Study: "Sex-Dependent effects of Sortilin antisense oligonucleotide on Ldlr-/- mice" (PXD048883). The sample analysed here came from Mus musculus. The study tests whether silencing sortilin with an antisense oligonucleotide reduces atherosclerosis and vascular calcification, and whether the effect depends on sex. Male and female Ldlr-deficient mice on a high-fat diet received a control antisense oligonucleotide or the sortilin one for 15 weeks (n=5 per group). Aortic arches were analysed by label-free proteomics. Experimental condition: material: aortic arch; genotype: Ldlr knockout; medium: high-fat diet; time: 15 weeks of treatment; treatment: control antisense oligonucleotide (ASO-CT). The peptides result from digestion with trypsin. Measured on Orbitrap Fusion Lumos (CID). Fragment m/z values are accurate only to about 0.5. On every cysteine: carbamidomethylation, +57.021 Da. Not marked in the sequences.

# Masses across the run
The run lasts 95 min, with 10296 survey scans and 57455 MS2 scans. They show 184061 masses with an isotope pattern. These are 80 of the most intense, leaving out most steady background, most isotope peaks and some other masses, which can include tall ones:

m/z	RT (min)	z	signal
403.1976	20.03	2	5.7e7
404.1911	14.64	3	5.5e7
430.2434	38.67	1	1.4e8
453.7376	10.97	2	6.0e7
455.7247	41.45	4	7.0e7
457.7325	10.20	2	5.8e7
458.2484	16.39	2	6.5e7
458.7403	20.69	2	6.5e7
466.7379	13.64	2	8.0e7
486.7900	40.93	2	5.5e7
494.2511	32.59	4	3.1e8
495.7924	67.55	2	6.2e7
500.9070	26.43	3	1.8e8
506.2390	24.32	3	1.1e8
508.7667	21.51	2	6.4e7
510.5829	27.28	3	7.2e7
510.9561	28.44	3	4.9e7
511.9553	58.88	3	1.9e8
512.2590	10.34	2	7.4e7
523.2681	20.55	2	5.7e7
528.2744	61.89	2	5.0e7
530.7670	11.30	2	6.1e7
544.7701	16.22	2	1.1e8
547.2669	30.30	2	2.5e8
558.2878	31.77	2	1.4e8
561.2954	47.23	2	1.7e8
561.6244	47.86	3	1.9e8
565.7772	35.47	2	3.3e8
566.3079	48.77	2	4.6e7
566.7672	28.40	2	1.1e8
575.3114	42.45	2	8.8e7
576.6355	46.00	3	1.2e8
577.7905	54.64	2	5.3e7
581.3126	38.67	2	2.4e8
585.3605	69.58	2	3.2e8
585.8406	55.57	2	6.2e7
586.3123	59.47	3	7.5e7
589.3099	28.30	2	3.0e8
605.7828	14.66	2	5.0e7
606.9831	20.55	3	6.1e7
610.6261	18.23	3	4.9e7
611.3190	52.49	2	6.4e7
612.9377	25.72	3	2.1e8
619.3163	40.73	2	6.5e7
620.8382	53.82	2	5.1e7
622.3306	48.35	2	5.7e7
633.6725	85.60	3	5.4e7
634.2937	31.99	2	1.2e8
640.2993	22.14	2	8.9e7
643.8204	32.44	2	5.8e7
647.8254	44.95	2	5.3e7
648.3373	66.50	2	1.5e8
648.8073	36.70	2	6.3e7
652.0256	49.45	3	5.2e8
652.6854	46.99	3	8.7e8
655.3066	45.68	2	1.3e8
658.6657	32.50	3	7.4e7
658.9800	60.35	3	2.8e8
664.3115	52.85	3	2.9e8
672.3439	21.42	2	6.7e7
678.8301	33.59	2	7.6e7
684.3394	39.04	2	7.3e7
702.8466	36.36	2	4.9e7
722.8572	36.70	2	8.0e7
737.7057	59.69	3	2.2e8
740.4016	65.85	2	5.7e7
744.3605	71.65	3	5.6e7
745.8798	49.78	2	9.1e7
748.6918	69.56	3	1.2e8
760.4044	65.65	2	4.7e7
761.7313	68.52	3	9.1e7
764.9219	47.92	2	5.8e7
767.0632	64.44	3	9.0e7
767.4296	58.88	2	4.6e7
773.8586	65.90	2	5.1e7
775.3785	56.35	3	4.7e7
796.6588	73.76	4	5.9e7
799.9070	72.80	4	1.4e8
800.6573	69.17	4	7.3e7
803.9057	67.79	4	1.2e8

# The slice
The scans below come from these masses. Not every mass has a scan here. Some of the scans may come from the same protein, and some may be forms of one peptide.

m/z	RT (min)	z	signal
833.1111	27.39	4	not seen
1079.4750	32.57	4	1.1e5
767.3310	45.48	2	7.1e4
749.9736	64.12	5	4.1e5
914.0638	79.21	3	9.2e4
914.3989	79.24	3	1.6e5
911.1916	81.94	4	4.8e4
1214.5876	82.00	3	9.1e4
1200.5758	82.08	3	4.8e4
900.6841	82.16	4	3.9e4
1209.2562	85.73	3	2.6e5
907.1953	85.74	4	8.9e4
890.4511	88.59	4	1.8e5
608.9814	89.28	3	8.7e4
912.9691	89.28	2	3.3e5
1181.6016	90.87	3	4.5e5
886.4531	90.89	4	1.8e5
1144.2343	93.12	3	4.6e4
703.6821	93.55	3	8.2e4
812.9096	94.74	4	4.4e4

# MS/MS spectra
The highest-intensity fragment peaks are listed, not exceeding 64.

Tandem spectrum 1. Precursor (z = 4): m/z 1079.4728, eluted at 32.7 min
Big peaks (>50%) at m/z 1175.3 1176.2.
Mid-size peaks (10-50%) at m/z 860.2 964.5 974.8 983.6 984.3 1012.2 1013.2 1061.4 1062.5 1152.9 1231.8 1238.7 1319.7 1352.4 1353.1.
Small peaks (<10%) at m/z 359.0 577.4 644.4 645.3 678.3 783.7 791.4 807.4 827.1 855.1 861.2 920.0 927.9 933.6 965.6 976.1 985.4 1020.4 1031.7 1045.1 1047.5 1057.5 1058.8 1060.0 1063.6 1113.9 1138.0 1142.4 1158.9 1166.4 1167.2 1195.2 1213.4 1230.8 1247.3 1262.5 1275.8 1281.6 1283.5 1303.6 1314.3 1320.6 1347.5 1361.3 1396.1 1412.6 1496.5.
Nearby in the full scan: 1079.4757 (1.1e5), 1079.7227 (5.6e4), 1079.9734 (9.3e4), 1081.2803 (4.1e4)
Peaks accounted for: 359.0 (b3), 577.4 (y6), 678.3 (y7), 791.4 (b13^2+), 807.4 (y8), 860.2 (b7), 861.2 (b7 iso1), 927.9 (y17^2+), 983.6 (b16^2+), 1012.2 (y19^2+), 1062.5 (y20^2+), 1175.3 (y22^2+), 1238.7 (y33^3+ or y23^2+), 1275.8 (b33^3+), 1283.5 (y12), 1319.7 (y35^3+), 1352.4 (b23^2+ or y36^3+), 1412.6 (y13)
ID: MQVDQEEPHTEEQQQQPQTPAENKAESEEMETSQAGSK isolated at M+1
Confidence: low, 50%
Other possibilities: MQVDQEEPHTEEQQQ(deam)QPQTPAENKAESEEMETSQAGSK - very low, 15%; MQVDQEEPHTEEQQQQPQ(deam)TPAENKAESEEMETSQAGSK - very low, 5%

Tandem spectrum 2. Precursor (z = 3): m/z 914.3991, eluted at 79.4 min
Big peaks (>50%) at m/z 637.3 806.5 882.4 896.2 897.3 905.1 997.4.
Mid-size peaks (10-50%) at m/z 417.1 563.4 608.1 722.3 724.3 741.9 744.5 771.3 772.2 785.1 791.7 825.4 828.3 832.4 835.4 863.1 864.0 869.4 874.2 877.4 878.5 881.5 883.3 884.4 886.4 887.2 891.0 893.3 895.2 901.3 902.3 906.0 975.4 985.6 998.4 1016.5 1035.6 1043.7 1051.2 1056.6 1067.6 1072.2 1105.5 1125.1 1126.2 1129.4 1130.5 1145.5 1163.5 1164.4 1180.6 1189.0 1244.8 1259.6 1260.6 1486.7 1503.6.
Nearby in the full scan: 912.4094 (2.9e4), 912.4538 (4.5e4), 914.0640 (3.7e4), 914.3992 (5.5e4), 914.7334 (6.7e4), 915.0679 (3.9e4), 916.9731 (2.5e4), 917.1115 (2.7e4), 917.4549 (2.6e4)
Peaks accounted for: 417.1 (y3), 563.4 (y10^2+), 608.1 (b5), 637.3 (y5), 724.3 (y6), 741.9 (y13^2+), 771.3 (b6), 772.2 (b6 iso1), 806.5 (y14^2+), 825.4 (y7), 828.3 (b7), 863.1 (y15^2+), 901.3 (b16^2+), 985.6 (y18^2+), 997.4 (y9), 998.4 (y9 iso1), 1129.4 (b10), 1130.5 (b10 iso1), 1189.0 (y21^2+)
ID: AYEEDYGSTLEEDIQGDTSGYLER isolated at M+1
Confidence: very high, 99%

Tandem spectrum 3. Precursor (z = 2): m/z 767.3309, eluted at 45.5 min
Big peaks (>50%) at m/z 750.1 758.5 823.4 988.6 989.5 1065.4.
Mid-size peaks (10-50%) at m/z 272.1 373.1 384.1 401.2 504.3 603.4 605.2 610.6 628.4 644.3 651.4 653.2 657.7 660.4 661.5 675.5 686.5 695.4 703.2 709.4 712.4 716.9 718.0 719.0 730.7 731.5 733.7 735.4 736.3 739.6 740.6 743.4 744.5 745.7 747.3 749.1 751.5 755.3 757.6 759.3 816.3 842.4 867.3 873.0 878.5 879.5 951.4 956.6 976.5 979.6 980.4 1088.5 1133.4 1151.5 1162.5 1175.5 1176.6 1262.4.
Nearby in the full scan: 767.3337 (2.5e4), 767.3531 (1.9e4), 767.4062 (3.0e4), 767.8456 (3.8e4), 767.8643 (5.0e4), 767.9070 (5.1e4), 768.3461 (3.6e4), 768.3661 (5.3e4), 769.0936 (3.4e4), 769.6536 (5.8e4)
Peaks accounted for: 272.1 (y2), 401.2 (y3), 709.4 (y5-H2O), 758.5 (p-H2O^2+), 842.4 (y6), 1088.5 (y8), 1133.4 (b10), 1175.5 (y9), 1176.6 (y9 iso1), 1262.4 (b11)
ID: DGSVSVM(ox)DYYEPR
Confidence: very high, 99%

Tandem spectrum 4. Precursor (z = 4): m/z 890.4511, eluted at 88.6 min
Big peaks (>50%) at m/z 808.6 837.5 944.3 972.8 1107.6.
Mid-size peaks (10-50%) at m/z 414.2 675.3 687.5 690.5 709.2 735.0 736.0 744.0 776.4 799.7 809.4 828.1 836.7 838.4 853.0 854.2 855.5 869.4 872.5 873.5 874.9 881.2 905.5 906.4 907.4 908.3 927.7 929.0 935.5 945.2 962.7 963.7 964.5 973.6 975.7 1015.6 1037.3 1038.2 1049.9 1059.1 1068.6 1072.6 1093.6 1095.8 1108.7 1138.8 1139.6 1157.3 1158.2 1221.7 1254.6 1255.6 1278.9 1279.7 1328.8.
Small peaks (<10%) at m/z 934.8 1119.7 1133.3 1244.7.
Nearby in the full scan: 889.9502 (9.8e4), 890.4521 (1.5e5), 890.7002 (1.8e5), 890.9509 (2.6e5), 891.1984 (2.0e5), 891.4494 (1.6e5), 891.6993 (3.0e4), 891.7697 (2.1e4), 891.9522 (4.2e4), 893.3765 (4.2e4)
Peaks accounted for: 414.2 (y4), 687.5 (b12^2+ or b6), 690.5 (y6), 744.0 (b13^2+), 808.6 (b14^2+), 836.7 (b15^2+), 944.3 (y18^2+), 972.8 (y19^2+), 1037.3 (y20^2+), 1093.6 (y21^2+), 1244.7 (b11 or y12-H2O)
ID: KLDDQSEDEALELEGPLIM(ox)PGSGTDVLYIGPLK
Confidence: high, 90%

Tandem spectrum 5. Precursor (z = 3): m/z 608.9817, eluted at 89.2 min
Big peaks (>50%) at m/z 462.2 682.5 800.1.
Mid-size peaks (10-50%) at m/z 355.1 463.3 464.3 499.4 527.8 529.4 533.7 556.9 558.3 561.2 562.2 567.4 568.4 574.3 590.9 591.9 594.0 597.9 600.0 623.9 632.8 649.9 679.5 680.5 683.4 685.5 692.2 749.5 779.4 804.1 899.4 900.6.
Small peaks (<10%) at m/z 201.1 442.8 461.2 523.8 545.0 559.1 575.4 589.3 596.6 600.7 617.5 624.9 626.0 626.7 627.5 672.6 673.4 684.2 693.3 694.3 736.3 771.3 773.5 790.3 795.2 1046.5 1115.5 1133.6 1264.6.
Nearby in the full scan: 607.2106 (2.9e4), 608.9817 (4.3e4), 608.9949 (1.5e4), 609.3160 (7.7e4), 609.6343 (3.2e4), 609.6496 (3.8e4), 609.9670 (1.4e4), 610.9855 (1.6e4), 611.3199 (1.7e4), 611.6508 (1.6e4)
Peaks accounted for: 461.2 (b4), 462.2 (y4), 463.3 (y4 iso1), 523.8 (b9^2+), 558.3 (b10-H2O^2+), 561.2 (y5), 562.2 (y5 iso1), 567.4 (b10^2+), 574.3 (b5), 575.4 (b5 iso1), 623.9 (b11-H2O^2+), 626.7 (y11^2+), 632.8 (b11^2+), 673.4 (b12-H2O^2+), 682.5 (b12^2+), 692.2 (y6), 693.3 (y6 iso1), 779.4 (y7), 804.1 (y14^2+), 899.4 (b8), 900.6 (b8 iso1), 1046.5 (b9), 1115.5 (b10-H2O), 1133.6 (b10), 1264.6 (b11)
ID: FALEIPVEFSMVPM(ox)AK
Confidence: very high, 99%

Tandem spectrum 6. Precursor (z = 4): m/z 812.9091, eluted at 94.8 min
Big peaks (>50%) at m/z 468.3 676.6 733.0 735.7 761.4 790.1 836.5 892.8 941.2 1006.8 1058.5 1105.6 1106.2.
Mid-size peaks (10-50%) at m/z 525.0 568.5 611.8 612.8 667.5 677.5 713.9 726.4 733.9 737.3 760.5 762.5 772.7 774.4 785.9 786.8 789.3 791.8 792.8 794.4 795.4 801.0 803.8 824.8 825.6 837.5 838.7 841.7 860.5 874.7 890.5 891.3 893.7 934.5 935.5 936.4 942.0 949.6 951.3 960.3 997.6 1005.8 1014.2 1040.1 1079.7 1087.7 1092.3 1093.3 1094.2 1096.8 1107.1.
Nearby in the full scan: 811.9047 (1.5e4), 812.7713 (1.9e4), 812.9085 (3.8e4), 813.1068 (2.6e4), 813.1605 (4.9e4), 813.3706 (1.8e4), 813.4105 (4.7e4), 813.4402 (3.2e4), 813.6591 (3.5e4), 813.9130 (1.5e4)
Peaks accounted for: 525.0 (y10^2+), 611.8 (y12^2+), 791.8 (b15-H2O^2+), 801.0 (b15^2+), 824.8 (y16^2+), 836.5 (b16^2+), 838.7 (y8), 890.5 (y17^2+), 892.8 (b17^2+ or y25^3+), 934.5 (b9), 935.5 (y9), 936.4 (y9 iso1), 941.2 (y18^2+), 949.6 (b18^2+), 997.6 (y19^2+), 1014.2 (b19^2+), 1092.3 (b11 or b21-H2O^2+)
ID: GGVDDEM(ox)TLSAYITMALLESSLPATHPVVSK
Confidence: very high, 99%

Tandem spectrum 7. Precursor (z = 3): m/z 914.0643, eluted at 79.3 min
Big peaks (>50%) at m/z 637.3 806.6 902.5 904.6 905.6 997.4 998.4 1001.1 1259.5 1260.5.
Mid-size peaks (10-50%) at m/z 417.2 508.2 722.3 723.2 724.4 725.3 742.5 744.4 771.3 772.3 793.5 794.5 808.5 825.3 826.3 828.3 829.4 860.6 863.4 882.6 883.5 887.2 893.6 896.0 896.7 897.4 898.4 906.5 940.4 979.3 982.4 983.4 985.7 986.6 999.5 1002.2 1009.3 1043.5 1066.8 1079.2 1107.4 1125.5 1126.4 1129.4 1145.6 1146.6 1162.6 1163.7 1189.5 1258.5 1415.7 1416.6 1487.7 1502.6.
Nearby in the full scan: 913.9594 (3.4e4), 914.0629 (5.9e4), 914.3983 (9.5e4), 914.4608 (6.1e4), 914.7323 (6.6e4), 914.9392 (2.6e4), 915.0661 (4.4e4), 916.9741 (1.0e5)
Peaks accounted for: 417.2 (y3), 637.3 (y5), 724.4 (y6), 725.3 (y6 iso1), 771.3 (b6), 806.6 (y14^2+), 808.5 (b14^2+), 825.3 (y7), 826.3 (y7 iso1), 828.3 (b7), 829.4 (b7 iso1), 940.4 (y8), 985.7 (y18^2+), 997.4 (y9), 1009.3 (b18^2+), 1043.5 (b19-H2O^2+), 1066.8 (y19^2+), 1125.5 (y10), 1126.4 (y10 iso1), 1129.4 (b10), 1162.6 (b21^2+), 1189.5 (y21^2+), 1258.5 (b11), 1502.6 (b13)
ID: AYEEDYGSTLEEDIQGDTSGYLER
Confidence: very high, 99%

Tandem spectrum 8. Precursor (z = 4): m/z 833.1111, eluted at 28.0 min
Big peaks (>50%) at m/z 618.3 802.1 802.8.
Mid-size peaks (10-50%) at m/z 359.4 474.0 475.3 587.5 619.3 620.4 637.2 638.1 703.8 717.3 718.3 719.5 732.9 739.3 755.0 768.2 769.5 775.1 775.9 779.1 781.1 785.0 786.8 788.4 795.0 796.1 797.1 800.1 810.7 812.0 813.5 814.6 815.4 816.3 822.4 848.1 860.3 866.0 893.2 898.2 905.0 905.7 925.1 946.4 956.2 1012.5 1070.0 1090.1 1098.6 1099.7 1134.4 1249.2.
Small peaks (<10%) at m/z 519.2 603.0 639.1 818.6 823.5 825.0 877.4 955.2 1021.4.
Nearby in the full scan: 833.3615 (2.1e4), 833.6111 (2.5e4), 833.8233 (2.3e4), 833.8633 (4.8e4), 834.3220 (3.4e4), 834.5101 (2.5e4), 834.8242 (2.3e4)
Peaks accounted for: 475.3 (b9^2+), 618.3 (y6), 619.3 (y6 iso1), 638.1 (b6), 639.1 (b6 iso1), 717.3 (y7), 718.3 (y7 iso1), 732.9 (y23^3+), 788.4 (y8), 814.6 (b25^3+), 822.4 (b17-H2O^2+), 866.0 (y27^3+), 905.0 (b28^3+), 1012.5 (y21^2+), 1070.0 (y22^2+), 1098.6 (y23^2+), 1134.4 (b11)
ID: HAEQN(deam)GPVDGQGDNPGSQAAEHGADTAVPSDGDK
Confidence: moderate, 65%
Other possibilities: HAEQNGPVDGQ(deam)GDNPGSQAAEHGADTAVPSDGDK - very low, 10%; HAEQ(deam)NGPVDGQGDNPGSQAAEHGADTAVPSDGDK - very low, 5%
Same sequence; the site is what is uncertain.

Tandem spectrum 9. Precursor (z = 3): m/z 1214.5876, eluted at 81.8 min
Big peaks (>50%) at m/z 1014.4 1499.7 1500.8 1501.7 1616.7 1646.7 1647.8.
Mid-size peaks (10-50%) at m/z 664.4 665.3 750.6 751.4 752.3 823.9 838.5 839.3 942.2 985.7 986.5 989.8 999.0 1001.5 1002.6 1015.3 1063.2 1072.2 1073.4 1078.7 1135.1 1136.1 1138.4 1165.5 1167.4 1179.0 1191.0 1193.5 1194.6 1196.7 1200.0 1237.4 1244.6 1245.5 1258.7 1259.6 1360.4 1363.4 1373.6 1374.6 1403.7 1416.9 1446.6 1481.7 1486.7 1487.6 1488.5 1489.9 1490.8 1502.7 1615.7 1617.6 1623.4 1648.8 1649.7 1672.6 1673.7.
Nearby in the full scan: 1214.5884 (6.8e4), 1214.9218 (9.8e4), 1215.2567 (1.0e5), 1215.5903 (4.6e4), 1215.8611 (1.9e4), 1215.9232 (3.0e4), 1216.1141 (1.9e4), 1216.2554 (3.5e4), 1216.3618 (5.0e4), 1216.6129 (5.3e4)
Peaks accounted for: 664.4 (y6), 665.3 (y6 iso1), 751.4 (y7), 752.3 (y7 iso1), 823.9 (y16^2+), 838.5 (y8), 942.2 (b17^2+), 985.7 (y19^2+), 1001.5 (y9), 1002.6 (y9 iso1), 1014.4 (y20^2+), 1063.2 (b19-H2O^2+), 1072.2 (b19^2+), 1078.7 (y21^2+), 1135.1 (y22^2+), 1244.6 (b11), 1245.5 (b11 iso1), 1258.7 (y12), 1373.6 (b12), 1481.7 (y15-H2O), 1486.7 (b13), 1487.6 (b13 iso1), 1489.9 (b28^2+), 1499.7 (y15), 1500.8 (y15 iso1), 1615.7 (b14), 1616.7 (b14 iso1), 1623.4 (b31^2+), 1646.7 (y16), 1647.8 (y16 iso1), 1672.6 (b15), 1673.7 (b15 iso1)
ID: KLDDQSEDEALELEGPLIM(ox)PGSGSIYSSPGLYSK
Confidence: high, 90%

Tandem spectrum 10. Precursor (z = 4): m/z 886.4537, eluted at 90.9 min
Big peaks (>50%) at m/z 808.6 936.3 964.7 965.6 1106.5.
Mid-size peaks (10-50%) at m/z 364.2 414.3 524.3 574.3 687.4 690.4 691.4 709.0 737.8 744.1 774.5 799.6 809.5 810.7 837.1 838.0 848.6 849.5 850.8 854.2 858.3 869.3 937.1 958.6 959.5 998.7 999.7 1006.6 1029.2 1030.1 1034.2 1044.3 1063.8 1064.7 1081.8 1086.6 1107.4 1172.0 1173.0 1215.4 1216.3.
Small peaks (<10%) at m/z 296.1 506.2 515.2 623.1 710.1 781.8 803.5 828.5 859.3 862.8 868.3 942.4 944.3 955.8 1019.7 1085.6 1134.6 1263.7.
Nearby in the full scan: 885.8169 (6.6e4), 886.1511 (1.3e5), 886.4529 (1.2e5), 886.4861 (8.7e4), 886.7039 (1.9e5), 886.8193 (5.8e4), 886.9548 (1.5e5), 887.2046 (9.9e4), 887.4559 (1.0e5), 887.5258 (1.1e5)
Compared with scan 4, the neutral mass is about 15.99 Da lighter. Shared peaks include scan 4's b13^2+, b14^2+, b15^2+, y4 and y6. Moved by the same mass, divided by the ion's charge: that scan's y18^2+ to 936.3, y19^2+ to 964.7, y20^2+ to 1029.2, y21^2+ to 1085.6.
Peaks accounted for: 414.3 (y4), 687.4 (b6 or b12^2+), 690.4 (y6), 691.4 (y6 iso1), 709.0 (y14^2+), 744.1 (b13^2+), 774.5 (y15^2+), 803.5 (y7), 808.6 (b14^2+), 837.1 (b15^2+), 936.3 (y18^2+), 964.7 (y19^2+), 998.7 (b18^2+), 1029.2 (y20^2+), 1085.6 (y21^2+), 1263.7 (b24^2+)
ID: KLDDQSEDEALELEGPLIMPGSGTDVLYIGPLK
Confidence: high, 90%

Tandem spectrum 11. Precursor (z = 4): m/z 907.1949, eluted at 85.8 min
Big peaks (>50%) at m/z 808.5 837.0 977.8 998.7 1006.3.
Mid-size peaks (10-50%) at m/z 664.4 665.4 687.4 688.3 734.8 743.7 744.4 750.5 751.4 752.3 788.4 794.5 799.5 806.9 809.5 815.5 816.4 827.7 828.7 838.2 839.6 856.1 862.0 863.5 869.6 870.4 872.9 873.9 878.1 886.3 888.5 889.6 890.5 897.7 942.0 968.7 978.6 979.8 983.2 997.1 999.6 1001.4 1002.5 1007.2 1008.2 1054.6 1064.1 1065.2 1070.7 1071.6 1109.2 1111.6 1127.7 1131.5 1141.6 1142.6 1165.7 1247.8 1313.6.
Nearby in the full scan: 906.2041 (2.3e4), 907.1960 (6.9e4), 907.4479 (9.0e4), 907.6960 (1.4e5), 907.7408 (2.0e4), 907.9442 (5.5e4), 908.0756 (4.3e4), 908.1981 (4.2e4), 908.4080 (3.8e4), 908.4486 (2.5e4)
Compared with scan 9, this peptide measures about 15.99 Da lighter. Recurring here: scan 9's b17^2+, y6, y7 and y9. Moved by the same mass, divided by the ion's charge: that scan's b19^2+ to 1064.1, y19^2+ to 977.8, y20^2+ to 1006.3, y21^2+ to 1070.7.
Peaks accounted for: 664.4 (y6), 665.4 (y6 iso1), 687.4 (b12^2+ or b6), 751.4 (y7), 752.3 (y7 iso1), 808.5 (b14^2+), 837.0 (b15^2+), 942.0 (b17^2+), 977.8 (y19^2+), 998.7 (b18^2+), 1001.4 (y9), 1002.5 (y9 iso1), 1006.3 (y20^2+), 1064.1 (b19^2+), 1070.7 (y21^2+), 1131.5 (b10)
ID: KLDDQSEDEALELEGPLIMPGSGSIYSSPGLYSK
Confidence: high, 90%

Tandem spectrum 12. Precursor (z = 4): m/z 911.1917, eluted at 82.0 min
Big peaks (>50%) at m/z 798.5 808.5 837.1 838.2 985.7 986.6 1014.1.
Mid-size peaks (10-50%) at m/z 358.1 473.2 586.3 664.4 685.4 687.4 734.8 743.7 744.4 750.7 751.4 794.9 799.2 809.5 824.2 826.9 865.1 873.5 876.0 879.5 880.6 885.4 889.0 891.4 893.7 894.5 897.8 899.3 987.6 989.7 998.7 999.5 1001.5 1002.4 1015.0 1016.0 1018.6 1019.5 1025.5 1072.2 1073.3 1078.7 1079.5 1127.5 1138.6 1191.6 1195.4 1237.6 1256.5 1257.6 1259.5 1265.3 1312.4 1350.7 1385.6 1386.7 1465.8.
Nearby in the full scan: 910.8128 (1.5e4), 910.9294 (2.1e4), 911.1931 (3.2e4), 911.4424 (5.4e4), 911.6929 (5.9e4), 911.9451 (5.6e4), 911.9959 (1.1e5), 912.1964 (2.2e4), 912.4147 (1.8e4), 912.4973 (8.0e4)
The same neutral mass as scan 9, in a different charge state and at about the same time. Recurring here: that scan's b19^2+, y6, y7, y9, y16^2+, y19^2+, y20^2+ and y21^2+.
Peaks accounted for: 664.4 (y6), 687.4 (b6 or b12^2+), 751.4 (y7), 808.5 (b14^2+), 824.2 (y16^2+), 837.1 (b15^2+), 885.4 (b16^2+), 985.7 (y19^2+), 989.7 (b18-H2O^2+), 998.7 (b18^2+), 1001.5 (y9), 1002.4 (y9 iso1), 1014.1 (y20^2+), 1072.2 (b19^2+), 1078.7 (y21^2+), 1256.5 (y24^2+), 1385.6 (y14-NH3), 1386.7 (y14-NH3 iso1)
ID: KLDDQSEDEALELEGPLIM(ox)PGSGSIYSSPGLYSK
Confidence: high, 90%

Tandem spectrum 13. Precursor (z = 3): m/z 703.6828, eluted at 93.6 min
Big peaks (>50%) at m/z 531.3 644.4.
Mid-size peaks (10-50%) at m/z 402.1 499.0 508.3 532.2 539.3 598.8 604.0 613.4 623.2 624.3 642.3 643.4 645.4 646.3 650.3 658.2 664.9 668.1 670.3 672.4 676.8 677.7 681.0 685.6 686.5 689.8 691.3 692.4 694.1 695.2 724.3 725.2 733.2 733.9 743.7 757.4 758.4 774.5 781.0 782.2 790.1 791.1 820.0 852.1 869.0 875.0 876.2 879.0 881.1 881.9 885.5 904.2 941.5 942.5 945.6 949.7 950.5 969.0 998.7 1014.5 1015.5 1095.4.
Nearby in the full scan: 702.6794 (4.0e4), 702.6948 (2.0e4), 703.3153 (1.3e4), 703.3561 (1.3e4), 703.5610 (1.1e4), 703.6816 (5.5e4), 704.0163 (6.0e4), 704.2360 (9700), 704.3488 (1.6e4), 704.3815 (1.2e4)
Peaks accounted for: 402.1 (y3), 531.3 (y4), 532.2 (y4 iso1), 623.2 (b5), 644.4 (y5), 645.4 (y5 iso1), 664.9 (y11^2+), 676.8 (b12^2+), 757.4 (y6), 790.1 (b14^2+), 885.5 (y7), 998.7 (y17^2+), 1014.5 (y8), 1015.5 (y8 iso1), 1095.4 (b10)
ID: IN(deam)SCFSANTVEQIIENLR
Confidence: low, 55%
Other possibilities: INSCFSAN(deam)TVEQIIENLR - very low, 30%
Same sequence; the site is what is uncertain.

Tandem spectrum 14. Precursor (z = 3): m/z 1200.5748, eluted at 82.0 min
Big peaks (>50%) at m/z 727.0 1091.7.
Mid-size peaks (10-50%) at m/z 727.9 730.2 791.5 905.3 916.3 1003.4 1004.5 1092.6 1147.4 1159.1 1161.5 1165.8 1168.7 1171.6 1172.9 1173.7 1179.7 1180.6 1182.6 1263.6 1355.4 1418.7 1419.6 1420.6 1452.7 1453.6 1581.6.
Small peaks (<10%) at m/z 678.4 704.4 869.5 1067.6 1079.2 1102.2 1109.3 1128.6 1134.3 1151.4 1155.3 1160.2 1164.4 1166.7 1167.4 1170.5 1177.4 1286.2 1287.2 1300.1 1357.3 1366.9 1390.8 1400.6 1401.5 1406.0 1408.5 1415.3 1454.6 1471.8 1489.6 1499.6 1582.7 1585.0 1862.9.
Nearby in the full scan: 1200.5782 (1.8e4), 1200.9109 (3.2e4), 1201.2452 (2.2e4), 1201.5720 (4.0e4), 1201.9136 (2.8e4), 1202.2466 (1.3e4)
Peaks accounted for: 678.4 (y13^2+), 704.4 (y6), 727.0 (y14^2+), 791.5 (y15^2+), 869.5 (y17^2+), 905.3 (y18^2+), 916.3 (y8), 1003.4 (y9), 1091.7 (y21^2+), 1161.5 (b10), 1171.6 (y11), 1263.6 (b24^2+), 1355.4 (y13), 1400.6 (b13-H2O), 1418.7 (b13), 1419.6 (b13 iso1), 1452.7 (y14), 1453.6 (y14 iso1), 1581.6 (y15), 1582.7 (y15 iso1), 1862.9 (b17)
ID: QVM(ox)SVVQDEESGLPFEAGVEPPSPASPDSVTELR
Confidence: high, 90%

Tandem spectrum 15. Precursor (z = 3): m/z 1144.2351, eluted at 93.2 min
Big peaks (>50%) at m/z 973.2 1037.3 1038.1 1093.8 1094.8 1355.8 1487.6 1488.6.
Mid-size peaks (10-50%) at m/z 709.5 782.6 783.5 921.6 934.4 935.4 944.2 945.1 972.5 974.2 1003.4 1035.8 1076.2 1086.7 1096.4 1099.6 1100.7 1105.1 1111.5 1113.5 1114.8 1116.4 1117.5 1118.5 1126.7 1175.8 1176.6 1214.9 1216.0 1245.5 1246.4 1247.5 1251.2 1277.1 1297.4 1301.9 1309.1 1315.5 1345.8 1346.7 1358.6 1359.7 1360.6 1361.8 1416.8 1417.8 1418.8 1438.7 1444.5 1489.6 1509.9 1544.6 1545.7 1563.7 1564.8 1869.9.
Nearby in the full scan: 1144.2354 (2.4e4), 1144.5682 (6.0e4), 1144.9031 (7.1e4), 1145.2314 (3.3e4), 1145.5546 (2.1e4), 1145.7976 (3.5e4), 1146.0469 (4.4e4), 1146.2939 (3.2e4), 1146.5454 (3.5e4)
Compared with scan 4, this peptide measures about 128.09 Da lighter. Recurring here: scan 4's y18^2+, y19^2+, y20^2+ and y21^2+.
Peaks accounted for: 782.6 (y15^2+), 934.4 (b17^2+), 944.2 (y18^2+), 972.5 (y19^2+), 1003.4 (b9), 1037.3 (y20^2+), 1076.2 (b20-H2O^2+), 1093.8 (y21^2+), 1116.4 (b10), 1117.5 (b10 iso1), 1175.8 (y11), 1176.6 (y11 iso1), 1214.9 (y23^2+), 1245.5 (b11), 1246.4 (b11 iso1), 1358.6 (b12), 1359.7 (b12 iso1), 1416.8 (y14), 1417.8 (y14 iso1), 1487.6 (b13), 1488.6 (b13 iso1), 1544.6 (b14), 1563.7 (y15), 1564.8 (y15 iso1)
ID: LDDQSEDEALELEGPLIM(ox)PGSGTDVLYIGPLK
Confidence: high, 90%

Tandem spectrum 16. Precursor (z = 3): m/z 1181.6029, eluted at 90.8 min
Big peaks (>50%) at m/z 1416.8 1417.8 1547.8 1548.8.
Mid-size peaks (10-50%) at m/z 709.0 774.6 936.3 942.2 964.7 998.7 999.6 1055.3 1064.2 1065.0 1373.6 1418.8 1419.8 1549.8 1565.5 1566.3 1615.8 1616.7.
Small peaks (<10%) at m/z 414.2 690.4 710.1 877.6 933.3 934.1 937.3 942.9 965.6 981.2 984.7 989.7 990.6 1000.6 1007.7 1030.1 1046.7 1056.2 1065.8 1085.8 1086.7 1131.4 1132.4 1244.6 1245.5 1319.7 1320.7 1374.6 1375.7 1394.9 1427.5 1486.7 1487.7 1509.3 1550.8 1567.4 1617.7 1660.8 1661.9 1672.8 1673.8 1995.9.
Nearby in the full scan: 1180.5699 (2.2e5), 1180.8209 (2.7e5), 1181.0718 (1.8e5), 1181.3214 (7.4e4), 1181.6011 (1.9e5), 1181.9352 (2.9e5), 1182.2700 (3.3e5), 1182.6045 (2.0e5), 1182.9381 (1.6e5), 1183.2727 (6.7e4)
Same neutral mass as scan 10, at another charge and at about the same time. The peaks in common include that scan's b18^2+, y4, y6, y14^2+, y15^2+, y18^2+, y19^2+ and y21^2+.
Peaks accounted for: 414.2 (y4), 690.4 (y6), 709.0 (y14^2+), 774.6 (y15^2+), 936.3 (y18^2+), 942.2 (b17^2+), 964.7 (y19^2+), 989.7 (b18-H2O^2+), 998.7 (b18^2+), 1055.3 (b19-H2O^2+), 1064.2 (b19^2+), 1085.8 (y21^2+), 1131.4 (b10), 1244.6 (b11), 1245.5 (b11 iso1), 1319.7 (y13), 1320.7 (y13 iso1), 1373.6 (b12), 1374.6 (b12 iso1), 1416.8 (y14), 1417.8 (y14 iso1), 1486.7 (b13), 1487.7 (b13 iso1), 1547.8 (y15), 1548.8 (y15 iso1), 1565.5 (b29^2+), 1615.8 (b14), 1616.7 (b14 iso1), 1660.8 (y16), 1661.9 (y16 iso1), 1672.8 (b15), 1673.8 (b15 iso1), 1995.9 (b18)
ID: KLDDQSEDEALELEGPLIMPGSGTDVLYIGPLK
Confidence: high, 90%

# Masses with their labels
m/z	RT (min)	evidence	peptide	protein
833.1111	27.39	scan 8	HAEQN(deam)GPVDGQGDNPGSQAAEHGADTAVPSDGDK (site uncertain)	Hspa4
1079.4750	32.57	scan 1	MQVDQEEPHTEEQQQQPQTPAENKAESEEMETSQAGSK isolated at M+1 (uncertain)	Hspa4, if the peptide is right
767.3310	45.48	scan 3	DGSVSVM(ox)DYYEPR	Cd109
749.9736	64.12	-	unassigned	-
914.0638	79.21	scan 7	AYEEDYGSTLEEDIQGDTSGYLER	Anxa8
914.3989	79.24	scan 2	AYEEDYGSTLEEDIQGDTSGYLER isolated at M+1	Anxa8
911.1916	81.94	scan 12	KLDDQSEDEALELEGPLIM(ox)PGSGSIYSSPGLYSK	Fermt2
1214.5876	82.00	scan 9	KLDDQSEDEALELEGPLIM(ox)PGSGSIYSSPGLYSK	Fermt2
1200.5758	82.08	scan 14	QVM(ox)SVVQDEESGLPFEAGVEPPSPASPDSVTELR	Niban2
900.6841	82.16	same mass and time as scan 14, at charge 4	QVM(ox)SVVQDEESGLPFEAGVEPPSPASPDSVTELR	Niban2
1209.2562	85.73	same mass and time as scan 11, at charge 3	KLDDQSEDEALELEGPLIMPGSGSIYSSPGLYSK	Fermt2
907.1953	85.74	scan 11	KLDDQSEDEALELEGPLIMPGSGSIYSSPGLYSK	Fermt2
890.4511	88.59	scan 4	KLDDQSEDEALELEGPLIM(ox)PGSGTDVLYIGPLK	a variant or close relative of Fermt2
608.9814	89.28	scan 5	FALEIPVEFSMVPM(ox)AK	Mug1
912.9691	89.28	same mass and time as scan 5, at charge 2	FALEIPVEFSMVPM(ox)AK	Mug1
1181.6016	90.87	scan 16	KLDDQSEDEALELEGPLIMPGSGTDVLYIGPLK	a variant or close relative of Fermt2
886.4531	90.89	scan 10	KLDDQSEDEALELEGPLIMPGSGTDVLYIGPLK	a variant or close relative of Fermt2
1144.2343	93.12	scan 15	LDDQSEDEALELEGPLIM(ox)PGSGTDVLYIGPLK	a variant or close relative of Fermt2
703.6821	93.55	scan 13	IN(deam)SCFSANTVEQIIENLR (site uncertain)	Hibch
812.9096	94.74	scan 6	GGVDDEM(ox)TLSAYITMALLESSLPATHPVVSK	Mug1

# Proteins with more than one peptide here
- Scans 4, 9, 10, 11, 12, 15 and 16: 3 peptides of Fermitin family homolog 2 (Fermt2, Q8CIB5) or of its close relatives.
- Scans 5 and 6: 2 peptides of Murinoglobulin-1 (Mug1, P28665). These scans cover residues 516-531 and 1095-1125 of its 1476 residues.